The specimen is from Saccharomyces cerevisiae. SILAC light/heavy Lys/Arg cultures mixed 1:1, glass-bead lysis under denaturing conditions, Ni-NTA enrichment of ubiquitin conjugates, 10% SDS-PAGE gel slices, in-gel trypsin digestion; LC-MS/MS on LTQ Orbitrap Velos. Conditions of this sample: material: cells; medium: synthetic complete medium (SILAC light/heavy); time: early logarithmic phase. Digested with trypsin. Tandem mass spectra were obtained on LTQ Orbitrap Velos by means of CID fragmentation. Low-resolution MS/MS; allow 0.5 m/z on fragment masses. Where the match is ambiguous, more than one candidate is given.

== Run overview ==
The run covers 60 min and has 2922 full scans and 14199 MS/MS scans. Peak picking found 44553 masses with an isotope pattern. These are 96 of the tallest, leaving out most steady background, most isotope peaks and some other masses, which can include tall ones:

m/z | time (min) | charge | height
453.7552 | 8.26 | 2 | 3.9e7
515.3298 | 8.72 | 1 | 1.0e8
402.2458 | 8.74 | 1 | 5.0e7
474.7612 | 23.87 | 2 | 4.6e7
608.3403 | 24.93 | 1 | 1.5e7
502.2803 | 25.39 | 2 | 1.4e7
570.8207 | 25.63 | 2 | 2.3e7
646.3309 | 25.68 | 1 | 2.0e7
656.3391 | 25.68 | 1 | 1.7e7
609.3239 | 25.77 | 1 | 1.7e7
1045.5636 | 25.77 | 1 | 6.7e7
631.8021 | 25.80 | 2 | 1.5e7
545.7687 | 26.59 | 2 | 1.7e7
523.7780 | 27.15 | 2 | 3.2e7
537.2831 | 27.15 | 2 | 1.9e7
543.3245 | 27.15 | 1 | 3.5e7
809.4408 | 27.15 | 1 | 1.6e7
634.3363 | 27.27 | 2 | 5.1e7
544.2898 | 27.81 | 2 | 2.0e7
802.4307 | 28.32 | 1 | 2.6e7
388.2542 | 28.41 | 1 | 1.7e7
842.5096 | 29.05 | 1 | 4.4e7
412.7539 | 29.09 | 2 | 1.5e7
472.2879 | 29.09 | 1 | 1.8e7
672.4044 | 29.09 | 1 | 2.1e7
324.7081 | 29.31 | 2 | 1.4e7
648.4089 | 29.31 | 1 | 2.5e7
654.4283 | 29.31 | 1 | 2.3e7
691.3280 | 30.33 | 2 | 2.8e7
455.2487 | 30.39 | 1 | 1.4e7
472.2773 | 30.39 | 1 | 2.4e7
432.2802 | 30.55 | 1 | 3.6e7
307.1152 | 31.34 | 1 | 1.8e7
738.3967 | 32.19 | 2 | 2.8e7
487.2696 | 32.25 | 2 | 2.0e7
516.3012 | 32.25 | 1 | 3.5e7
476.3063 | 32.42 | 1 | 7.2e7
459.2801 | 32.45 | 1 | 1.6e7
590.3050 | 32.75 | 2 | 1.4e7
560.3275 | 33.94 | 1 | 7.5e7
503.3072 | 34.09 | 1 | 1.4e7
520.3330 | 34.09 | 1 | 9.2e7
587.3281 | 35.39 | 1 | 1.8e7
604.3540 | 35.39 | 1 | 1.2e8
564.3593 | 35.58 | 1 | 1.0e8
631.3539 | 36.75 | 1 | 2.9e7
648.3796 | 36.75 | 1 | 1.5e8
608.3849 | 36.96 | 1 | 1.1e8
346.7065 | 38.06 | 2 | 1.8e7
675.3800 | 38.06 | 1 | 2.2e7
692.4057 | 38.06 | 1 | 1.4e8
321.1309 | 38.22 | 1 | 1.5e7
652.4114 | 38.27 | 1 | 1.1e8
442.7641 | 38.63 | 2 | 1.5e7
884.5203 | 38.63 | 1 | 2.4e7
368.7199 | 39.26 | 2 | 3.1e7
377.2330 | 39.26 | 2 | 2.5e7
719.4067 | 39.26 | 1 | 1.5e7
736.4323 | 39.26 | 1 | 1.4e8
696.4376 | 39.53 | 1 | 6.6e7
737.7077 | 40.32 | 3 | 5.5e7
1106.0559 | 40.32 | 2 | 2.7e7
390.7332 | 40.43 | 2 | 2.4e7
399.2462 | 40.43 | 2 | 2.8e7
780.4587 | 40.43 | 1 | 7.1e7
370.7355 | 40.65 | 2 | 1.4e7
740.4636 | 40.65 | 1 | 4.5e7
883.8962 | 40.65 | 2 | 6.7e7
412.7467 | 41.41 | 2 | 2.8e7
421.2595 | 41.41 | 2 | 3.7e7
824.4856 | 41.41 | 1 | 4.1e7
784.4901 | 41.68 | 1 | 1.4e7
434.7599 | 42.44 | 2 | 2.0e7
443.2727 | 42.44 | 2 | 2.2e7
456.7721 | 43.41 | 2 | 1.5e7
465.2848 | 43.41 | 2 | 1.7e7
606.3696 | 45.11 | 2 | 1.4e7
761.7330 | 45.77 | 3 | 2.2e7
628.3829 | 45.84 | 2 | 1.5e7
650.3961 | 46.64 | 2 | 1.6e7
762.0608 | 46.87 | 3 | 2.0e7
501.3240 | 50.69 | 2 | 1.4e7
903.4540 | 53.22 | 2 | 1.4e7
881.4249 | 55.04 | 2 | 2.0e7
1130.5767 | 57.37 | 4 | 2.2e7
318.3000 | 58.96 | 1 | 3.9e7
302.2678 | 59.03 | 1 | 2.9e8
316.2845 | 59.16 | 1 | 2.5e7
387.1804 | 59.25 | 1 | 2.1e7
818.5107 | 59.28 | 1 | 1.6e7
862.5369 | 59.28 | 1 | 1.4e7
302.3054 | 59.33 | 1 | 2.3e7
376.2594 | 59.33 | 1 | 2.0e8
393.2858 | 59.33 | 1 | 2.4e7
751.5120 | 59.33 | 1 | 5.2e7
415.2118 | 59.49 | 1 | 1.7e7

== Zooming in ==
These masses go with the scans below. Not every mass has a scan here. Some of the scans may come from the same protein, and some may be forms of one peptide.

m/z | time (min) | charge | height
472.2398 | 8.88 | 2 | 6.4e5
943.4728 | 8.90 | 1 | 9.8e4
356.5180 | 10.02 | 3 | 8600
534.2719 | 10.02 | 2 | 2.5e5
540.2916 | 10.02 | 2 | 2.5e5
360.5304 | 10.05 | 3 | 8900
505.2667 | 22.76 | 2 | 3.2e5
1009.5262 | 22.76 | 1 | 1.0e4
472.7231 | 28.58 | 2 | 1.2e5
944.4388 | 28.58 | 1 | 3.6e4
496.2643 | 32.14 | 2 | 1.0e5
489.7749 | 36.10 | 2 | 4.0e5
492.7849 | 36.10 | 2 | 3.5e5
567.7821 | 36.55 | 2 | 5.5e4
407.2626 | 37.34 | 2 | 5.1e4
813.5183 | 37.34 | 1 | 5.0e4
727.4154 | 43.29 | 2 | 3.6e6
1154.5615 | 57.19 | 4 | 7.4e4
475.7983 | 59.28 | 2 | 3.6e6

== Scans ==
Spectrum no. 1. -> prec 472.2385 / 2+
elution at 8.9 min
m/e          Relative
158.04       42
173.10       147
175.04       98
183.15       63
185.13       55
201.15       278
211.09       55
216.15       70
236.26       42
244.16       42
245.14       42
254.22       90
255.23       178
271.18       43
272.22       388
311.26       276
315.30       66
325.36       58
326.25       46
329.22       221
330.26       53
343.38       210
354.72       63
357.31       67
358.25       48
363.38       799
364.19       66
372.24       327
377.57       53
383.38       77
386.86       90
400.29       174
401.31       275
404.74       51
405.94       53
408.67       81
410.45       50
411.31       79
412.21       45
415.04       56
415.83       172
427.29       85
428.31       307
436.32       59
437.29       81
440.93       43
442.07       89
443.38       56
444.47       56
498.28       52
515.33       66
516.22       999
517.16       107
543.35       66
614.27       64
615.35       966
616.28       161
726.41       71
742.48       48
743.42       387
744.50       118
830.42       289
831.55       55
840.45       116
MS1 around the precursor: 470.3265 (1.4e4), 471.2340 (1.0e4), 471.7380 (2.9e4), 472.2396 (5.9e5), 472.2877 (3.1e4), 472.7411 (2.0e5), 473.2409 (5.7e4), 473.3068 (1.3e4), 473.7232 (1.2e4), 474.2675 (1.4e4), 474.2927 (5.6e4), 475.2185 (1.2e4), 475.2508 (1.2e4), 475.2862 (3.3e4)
Fragment annotation: y1 +R(+10.01) (185.13), y2 +S (272.22), y3 +E (401.31), y4 +D (516.22), y5 +V (615.35), y6 +Q (743.42), y6 2+ (372.24), y7 +S (830.42), y7 2+ (415.83), b2 +IS (201.15), b3 +Q (329.22), b4 +V (428.31), b5 +D (543.35), y2-H2O (254.22), y2-NH3 (255.23), y4-H2O (498.28), y6-NH3 (726.41), y6-H2O 2+ (363.38), b2-H2O (183.15), b3-H2O (311.26), b4-NH3 (411.31), a2 (173.10), a4 (400.29), a5 (515.33), y4 isotope (517.16), y5 isotope (616.28), y6 isotope (744.50), y7 isotope (831.55)
Suggested sequence: ISQVDESR(+10.01)
Chance of being right: 0.99
Source protein: Farnesyl pyrophosphate synthase (ERG20, P08524)

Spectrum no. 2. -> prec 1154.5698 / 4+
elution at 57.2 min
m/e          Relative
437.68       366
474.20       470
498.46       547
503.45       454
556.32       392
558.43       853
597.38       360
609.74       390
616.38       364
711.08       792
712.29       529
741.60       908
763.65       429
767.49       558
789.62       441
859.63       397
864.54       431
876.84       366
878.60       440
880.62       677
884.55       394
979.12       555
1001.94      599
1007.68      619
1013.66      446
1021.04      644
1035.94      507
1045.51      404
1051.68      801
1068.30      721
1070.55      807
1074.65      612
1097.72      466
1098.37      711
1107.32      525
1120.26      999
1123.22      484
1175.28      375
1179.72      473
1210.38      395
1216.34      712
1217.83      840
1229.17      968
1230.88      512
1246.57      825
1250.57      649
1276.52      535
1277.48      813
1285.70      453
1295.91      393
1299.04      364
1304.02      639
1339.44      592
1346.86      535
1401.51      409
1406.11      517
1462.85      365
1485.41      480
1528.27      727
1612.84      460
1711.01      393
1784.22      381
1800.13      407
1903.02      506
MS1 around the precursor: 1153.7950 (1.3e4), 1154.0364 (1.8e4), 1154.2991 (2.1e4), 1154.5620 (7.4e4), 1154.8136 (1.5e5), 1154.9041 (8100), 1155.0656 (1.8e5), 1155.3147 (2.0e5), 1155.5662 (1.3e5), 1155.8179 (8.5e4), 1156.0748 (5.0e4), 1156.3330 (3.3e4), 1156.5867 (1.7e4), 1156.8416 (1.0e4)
Fragment annotation: no assignments
Suggested sequence: unidentified

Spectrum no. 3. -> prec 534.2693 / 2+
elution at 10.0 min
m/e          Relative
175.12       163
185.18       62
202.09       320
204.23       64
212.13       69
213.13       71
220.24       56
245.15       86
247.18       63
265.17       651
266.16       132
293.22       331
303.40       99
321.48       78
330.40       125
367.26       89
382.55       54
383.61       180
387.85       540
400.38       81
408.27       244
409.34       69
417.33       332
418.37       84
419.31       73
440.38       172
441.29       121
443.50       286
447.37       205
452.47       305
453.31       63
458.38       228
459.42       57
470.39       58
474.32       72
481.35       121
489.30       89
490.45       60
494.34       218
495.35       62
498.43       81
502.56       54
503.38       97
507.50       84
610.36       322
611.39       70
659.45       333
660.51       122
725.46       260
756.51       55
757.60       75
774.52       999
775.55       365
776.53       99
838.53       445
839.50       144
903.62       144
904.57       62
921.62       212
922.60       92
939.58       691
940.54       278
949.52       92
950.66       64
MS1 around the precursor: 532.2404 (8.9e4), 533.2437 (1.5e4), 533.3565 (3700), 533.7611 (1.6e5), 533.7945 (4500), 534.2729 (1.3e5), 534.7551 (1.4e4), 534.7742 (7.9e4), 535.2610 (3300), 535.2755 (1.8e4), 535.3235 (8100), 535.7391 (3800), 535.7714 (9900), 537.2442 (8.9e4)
Fragment annotation: y2 +GK (204.23), y3 +Y (367.26), y4 +N (481.35), y5 +E (610.36), y6 +D (725.46), y7 +L (838.53), y8 +T (939.58), y8 2+ (470.39), b4 (458.38), b8 (921.62), b2-H2O (212.13), b2-NH3 (213.13), b4-H2O (440.38), b8-H2O (903.62), b4 isotope (459.42), y5 isotope (611.39), y7 isotope (839.50), b8 isotope (922.60), y8 isotope (940.54)
Suggested sequence: KTLDENYGK
Chance of being right: 0.90
Source protein: Farnesyl pyrophosphate synthase (ERG20, P08524)

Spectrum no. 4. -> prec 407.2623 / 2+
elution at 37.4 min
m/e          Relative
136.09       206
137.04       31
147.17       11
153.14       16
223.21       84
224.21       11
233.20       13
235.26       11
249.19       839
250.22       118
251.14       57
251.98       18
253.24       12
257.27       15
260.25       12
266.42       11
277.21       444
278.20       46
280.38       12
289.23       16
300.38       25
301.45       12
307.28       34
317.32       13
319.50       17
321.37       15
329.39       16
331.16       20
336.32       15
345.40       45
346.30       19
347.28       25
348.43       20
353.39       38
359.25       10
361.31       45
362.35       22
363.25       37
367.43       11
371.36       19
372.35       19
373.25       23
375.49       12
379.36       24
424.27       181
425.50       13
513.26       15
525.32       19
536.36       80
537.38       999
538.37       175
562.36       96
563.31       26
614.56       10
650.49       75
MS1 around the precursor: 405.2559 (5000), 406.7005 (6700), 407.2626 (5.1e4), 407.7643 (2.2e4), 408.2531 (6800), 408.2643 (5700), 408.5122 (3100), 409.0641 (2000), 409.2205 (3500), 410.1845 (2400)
Fragment annotation: y3 +SLK(+6.02) (353.39), y4 +A (424.27), y5 +L (537.38), y6 +L (650.49), b2 +YL (277.21), b3-NH3 (373.25), a2 (249.19), y5 isotope (538.37)
Suggested sequence: YLLASLK(+6.02)
Chance of being right: 0.99
Source protein: 26S proteasome regulatory subunit RPN9 (RPN9, Q04062)

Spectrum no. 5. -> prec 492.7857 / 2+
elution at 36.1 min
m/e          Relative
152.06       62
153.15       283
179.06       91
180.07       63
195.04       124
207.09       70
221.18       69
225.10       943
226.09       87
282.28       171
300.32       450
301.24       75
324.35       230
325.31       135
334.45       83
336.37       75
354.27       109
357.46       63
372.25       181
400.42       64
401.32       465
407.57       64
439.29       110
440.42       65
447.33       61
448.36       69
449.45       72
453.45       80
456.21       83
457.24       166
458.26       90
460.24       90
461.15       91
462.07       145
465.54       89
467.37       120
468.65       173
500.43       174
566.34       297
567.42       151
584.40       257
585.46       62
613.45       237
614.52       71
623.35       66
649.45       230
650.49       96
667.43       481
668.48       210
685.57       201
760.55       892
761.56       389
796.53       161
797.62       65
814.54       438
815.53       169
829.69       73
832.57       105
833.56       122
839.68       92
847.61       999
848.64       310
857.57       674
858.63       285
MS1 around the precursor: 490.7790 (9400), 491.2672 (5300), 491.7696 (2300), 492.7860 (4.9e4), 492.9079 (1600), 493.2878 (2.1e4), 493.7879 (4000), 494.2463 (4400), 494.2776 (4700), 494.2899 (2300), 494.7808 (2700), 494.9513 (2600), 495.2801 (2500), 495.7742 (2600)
Fragment annotation: y1 +K(+6.02) (153.15), y2 +F (300.32), y3 +T (401.32), y4 +V (500.43), y5 +I (613.45), y6 +F (760.55), y7 +S (847.61), b2 +HS (225.10), b3 +F (372.25), b5 +IV (584.40), b6 +T (685.57), b7 +F (832.57), y2-H2O (282.28), y7-H2O (829.69), b2-H2O (207.09), b3-H2O (354.27), b4-H2O (467.37), b5-H2O (566.34), b6-H2O (667.43), b7-H2O (814.54), b5 isotope (585.46), y5 isotope (614.52), b6-H2O isotope (668.48), y6 isotope (761.56), b7-H2O isotope (815.53), y7 isotope (848.64)
Suggested sequence: HSFIVTFK(+6.02)
Chance of being right: 0.99
Source protein: Farnesyl pyrophosphate synthase (ERG20, P08524)

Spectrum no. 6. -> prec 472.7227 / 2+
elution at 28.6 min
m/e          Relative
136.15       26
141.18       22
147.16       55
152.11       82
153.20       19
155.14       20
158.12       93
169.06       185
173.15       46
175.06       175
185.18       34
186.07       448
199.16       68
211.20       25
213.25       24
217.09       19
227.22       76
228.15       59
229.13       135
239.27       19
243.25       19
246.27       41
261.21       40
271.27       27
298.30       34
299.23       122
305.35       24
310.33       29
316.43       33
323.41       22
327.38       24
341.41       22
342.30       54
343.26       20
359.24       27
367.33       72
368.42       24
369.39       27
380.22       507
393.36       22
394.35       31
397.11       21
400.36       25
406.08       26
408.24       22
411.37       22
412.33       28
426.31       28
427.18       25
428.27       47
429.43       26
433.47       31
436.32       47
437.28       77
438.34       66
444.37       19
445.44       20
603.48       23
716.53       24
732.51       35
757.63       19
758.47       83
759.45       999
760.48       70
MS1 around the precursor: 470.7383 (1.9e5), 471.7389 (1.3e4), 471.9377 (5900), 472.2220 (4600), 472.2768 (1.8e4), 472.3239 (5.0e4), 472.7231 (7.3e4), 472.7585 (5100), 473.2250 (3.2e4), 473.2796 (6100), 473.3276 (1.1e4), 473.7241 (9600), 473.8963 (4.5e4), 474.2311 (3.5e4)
Fragment annotation: y5 (759.45), y5 2+ (380.22), b2 +GQ (186.07), y2-NH3 (299.23), b2-NH3 (169.06), a2 (158.12), y5 isotope (760.48)
Suggested sequence: GQPC(+57.02)WYK(+6.02)
Chance of being right: 0.95
Source protein: Farnesyl pyrophosphate synthase (ERG20, P08524)

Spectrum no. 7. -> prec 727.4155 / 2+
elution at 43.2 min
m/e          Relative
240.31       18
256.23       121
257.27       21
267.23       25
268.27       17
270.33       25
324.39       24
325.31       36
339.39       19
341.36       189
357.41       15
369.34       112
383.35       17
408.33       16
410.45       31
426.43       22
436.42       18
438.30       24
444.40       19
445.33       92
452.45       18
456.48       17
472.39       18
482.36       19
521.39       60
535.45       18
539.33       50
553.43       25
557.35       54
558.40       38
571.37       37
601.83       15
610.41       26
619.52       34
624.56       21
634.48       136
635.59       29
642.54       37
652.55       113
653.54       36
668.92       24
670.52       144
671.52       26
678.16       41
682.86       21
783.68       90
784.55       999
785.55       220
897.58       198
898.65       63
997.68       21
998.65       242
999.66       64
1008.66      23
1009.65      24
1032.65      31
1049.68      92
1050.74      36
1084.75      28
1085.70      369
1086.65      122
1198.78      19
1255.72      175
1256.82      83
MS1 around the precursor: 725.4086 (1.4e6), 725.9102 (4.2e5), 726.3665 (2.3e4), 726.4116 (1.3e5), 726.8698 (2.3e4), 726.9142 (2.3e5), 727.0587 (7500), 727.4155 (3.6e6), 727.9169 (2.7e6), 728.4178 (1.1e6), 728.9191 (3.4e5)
Fragment annotation: y8 (897.58), y9 +T (998.65), b2 +RL (270.33), b5 +SVT (557.35), b4-H2O (438.30), b6-H2O (652.55), b10-H2O (1008.66), b10-NH3 (1009.65), a6 (642.54), b6 or y6 (670.52), y7 or b7 (784.55), y9 isotope (999.66)
Suggested sequence: RLSVTLNNAGRPR
Chance of being right: 0.40
Source protein: Vacuolar amino acid transporter 1 (AVT1, P47082), if the peptide is right

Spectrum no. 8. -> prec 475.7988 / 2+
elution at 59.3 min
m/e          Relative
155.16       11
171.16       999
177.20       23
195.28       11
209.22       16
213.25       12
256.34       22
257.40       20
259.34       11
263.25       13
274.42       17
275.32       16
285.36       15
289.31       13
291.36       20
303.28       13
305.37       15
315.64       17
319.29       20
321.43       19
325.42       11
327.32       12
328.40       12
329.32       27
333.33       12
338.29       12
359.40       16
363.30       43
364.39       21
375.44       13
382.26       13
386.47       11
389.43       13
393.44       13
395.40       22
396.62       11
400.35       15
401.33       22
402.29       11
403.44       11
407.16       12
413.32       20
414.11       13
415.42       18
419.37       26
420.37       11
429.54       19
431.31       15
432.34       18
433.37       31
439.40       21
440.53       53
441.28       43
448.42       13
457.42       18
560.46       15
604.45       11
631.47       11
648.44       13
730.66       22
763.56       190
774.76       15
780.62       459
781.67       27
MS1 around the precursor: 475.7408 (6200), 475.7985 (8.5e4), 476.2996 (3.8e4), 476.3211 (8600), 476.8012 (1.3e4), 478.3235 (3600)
Fragment annotation: y6 (780.62), y7 2+ +G (419.37), b2 +LG (171.16), b4 +K(+6.02)K(+6.02) (439.40), y3-H2O (363.30), y6-NH3 (763.56), y6 isotope (781.67)
Suggested sequence: LGK(+6.02)K(+6.02)MEAR(+6.02)
Chance of being right: 0.55
Source protein: 26S proteasome regulatory subunit RPN9 (RPN9, Q04062), if the peptide is right

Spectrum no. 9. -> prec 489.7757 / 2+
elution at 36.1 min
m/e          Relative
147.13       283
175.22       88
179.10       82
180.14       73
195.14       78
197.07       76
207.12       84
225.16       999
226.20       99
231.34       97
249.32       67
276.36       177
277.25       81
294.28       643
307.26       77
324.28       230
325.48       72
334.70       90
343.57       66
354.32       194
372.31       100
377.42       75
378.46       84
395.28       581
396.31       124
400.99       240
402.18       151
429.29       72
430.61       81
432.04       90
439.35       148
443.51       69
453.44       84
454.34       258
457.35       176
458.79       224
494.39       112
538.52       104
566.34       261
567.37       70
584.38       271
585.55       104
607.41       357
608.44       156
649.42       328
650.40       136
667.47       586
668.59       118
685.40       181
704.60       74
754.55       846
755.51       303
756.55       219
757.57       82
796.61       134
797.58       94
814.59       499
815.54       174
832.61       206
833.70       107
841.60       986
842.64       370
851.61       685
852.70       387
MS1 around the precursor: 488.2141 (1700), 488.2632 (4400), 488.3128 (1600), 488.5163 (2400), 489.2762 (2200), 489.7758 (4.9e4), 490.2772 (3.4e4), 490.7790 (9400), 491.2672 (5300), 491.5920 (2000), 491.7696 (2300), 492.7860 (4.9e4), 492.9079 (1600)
Compared with scan 5, the neutral mass is about 6.02 Da lighter. Recurring here: that scan's b2, b3, b5, b6 and b7. Moved by the same mass: that scan's y1 to 147.13, y2 to 294.28, y3 to 395.28, y4 to 494.39, y5 to 607.41.
Fragment annotation: y1 +K (147.13), y2 +F (294.28), y3 +T (395.28), y4 +V (494.39), y5 +I (607.41), y6 +F (754.55), y7 +S (841.60), b2 +HS (225.16), b3 +F (372.31), b5 +IV (584.38), b6 +T (685.40), b7 +F (832.61), y3-H2O (377.42), b2-H2O (207.12), b5-H2O (566.34), a2 (197.07), a4 (457.35), y3 isotope (396.31), b5 isotope (585.55), y5 isotope (608.44), y6 isotope (755.51), b7 isotope (833.70), y7 isotope (842.64)
Suggested sequence: HSFIVTFK
Chance of being right: 0.99
Source protein: Farnesyl pyrophosphate synthase (ERG20, P08524)

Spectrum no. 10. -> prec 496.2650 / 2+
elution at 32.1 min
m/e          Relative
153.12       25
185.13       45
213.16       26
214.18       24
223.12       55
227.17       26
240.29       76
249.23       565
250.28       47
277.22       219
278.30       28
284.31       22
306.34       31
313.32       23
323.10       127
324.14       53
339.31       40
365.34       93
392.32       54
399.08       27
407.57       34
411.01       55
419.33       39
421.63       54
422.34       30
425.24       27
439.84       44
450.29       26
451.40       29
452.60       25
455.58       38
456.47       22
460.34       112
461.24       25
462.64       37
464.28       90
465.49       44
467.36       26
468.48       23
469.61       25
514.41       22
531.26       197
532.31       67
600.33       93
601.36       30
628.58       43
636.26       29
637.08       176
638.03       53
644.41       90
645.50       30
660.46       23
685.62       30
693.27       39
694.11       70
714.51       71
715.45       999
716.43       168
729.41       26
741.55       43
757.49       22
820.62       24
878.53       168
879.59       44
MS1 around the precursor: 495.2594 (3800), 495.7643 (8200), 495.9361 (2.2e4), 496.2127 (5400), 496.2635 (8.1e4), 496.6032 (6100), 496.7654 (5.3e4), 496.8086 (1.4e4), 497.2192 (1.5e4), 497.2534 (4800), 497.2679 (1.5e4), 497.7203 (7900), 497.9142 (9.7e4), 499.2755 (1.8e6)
Fragment annotation: y1 +K(+6.02) (153.12), y2 +S (240.29), y3 +V (339.31), y5 +NF (600.33), y6 +D (715.45), y7 +Y (878.53), b2 +LY (277.22), b3 +D (392.32), b5-NH3 (636.26), a2 (249.23), y5 isotope (601.36), y6 isotope (716.43), y7 isotope (879.59)
Suggested sequence: LYDNFVSK(+6.02)
Chance of being right: 0.99
Source protein: 26S proteasome regulatory subunit RPN9 (RPN9, Q04062)

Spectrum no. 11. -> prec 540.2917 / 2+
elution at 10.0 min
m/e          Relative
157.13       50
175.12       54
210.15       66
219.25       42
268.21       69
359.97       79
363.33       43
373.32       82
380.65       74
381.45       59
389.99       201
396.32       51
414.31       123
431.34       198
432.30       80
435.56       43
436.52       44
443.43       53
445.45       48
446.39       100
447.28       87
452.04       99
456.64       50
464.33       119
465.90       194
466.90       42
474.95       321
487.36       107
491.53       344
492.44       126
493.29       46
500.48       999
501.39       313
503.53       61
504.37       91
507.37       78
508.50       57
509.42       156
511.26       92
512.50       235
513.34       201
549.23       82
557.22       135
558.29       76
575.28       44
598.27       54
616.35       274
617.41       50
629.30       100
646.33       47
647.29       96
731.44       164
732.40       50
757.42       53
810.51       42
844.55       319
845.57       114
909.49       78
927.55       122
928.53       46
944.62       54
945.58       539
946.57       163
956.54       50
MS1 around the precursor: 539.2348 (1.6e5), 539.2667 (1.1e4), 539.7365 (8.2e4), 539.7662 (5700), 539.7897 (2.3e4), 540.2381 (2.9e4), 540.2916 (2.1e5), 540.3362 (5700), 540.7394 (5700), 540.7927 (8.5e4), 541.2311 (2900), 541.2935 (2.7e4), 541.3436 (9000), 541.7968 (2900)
Fragment annotation: y2 +GK(+6.02) (210.15), y3 +Y (373.32), y4 +N (487.36), y5 +E (616.35), y6 +D (731.44), y7 +L (844.55), y8 +T (945.58), b4 (464.33), b8 (927.55), b2-NH3 (219.25), b4-H2O (446.39), b8-H2O (909.49), y5 isotope (617.41), y6 isotope (732.40), y7 isotope (845.57), y8 isotope (946.57)
Suggested sequence: K(+6.02)TLDENYGK(+6.02)
Chance of being right: 0.99
Source protein: Farnesyl pyrophosphate synthase (ERG20, P08524)

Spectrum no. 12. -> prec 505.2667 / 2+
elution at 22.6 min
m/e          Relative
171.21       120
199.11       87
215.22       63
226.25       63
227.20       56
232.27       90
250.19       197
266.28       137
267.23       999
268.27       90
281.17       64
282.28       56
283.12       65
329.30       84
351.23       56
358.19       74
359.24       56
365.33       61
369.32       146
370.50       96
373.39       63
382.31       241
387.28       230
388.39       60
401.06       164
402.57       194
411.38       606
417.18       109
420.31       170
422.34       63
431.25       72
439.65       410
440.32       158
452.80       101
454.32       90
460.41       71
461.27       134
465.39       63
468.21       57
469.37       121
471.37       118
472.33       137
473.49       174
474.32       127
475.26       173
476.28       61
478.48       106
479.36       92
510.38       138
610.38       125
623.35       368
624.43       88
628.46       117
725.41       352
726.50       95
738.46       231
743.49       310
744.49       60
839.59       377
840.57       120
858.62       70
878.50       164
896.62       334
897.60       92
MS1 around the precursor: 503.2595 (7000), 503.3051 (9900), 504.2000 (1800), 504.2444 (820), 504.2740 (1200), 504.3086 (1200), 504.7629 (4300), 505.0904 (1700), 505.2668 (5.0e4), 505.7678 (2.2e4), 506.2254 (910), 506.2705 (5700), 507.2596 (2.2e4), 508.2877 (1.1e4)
Fragment annotation: y2 +NK(+6.02) (267.23), y3 +D (382.31), y4 +Q (510.38), y5 +I (623.35), y6 +D (738.46), y7 +T (839.59), y7 2+ (420.31), y8 +G (896.62), b2 +IG (171.21), b4 +TD (387.28), b6 +IQ (628.46), b7 +D (743.49), y3-NH3 (365.33), y8-H2O (878.50), b4-H2O (369.32), b6-H2O (610.38), b7-H2O (725.41), a5 (472.33), b4 isotope (388.39), y5 isotope (624.43), b7-H2O isotope (726.50), b7 isotope (744.49), y7 isotope (840.57), y8 isotope (897.60)
Suggested sequence: IGTDIQDNK(+6.02)
Chance of being right: 0.99
Source protein: Farnesyl pyrophosphate synthase (ERG20, P08524)

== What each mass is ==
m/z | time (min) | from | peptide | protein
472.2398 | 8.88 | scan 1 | ISQVDESR(+10.01) | ERG20
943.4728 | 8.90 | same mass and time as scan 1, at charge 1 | ISQVDESR(+10.01) | ERG20
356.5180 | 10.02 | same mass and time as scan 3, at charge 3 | KTLDENYGK | ERG20
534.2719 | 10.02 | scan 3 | KTLDENYGK | ERG20
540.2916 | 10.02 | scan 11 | K(+6.02)TLDENYGK(+6.02) | ERG20
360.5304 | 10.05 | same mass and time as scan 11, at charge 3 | K(+6.02)TLDENYGK(+6.02) | ERG20
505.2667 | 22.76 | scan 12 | IGTDIQDNK(+6.02) | ERG20
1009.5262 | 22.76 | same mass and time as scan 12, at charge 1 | IGTDIQDNK(+6.02) | ERG20
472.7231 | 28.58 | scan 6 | GQPC(+57.02)WYK(+6.02) | ERG20
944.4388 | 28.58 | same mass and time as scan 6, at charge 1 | GQPC(+57.02)WYK(+6.02) | ERG20
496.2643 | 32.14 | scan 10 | LYDNFVSK(+6.02) | RPN9
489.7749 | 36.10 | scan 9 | HSFIVTFK | ERG20
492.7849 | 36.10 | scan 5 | HSFIVTFK(+6.02) | ERG20
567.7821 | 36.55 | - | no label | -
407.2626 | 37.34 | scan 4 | YLLASLK(+6.02) | RPN9
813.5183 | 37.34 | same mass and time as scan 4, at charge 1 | YLLASLK(+6.02) | RPN9
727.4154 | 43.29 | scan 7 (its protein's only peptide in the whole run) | RLSVTLNNAGRPR (only a guess) | AVT1, if the peptide is right (rests on one peptide)
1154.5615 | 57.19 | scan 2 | no label | -
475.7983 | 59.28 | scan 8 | LGK(+6.02)K(+6.02)MEAR(+6.02) (uncertain) | RPN9, if the peptide is right

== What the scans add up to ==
- Scans 1, 3, 5, 6, 9, 11 and 12: 5 peptides of Farnesyl pyrophosphate synthase (ERG20, P08524). These scans cover residues 111-117, 190-197, 255-263, 281-289 and 326-333 of its 352 residues.
- Scans 4 and 10: 2 peptides of 26S proteasome regulatory subunit RPN9 (RPN9, Q04062). These scans cover residues 61-68 and 81-87 of its 393 residues. Scan 8 may belong here too.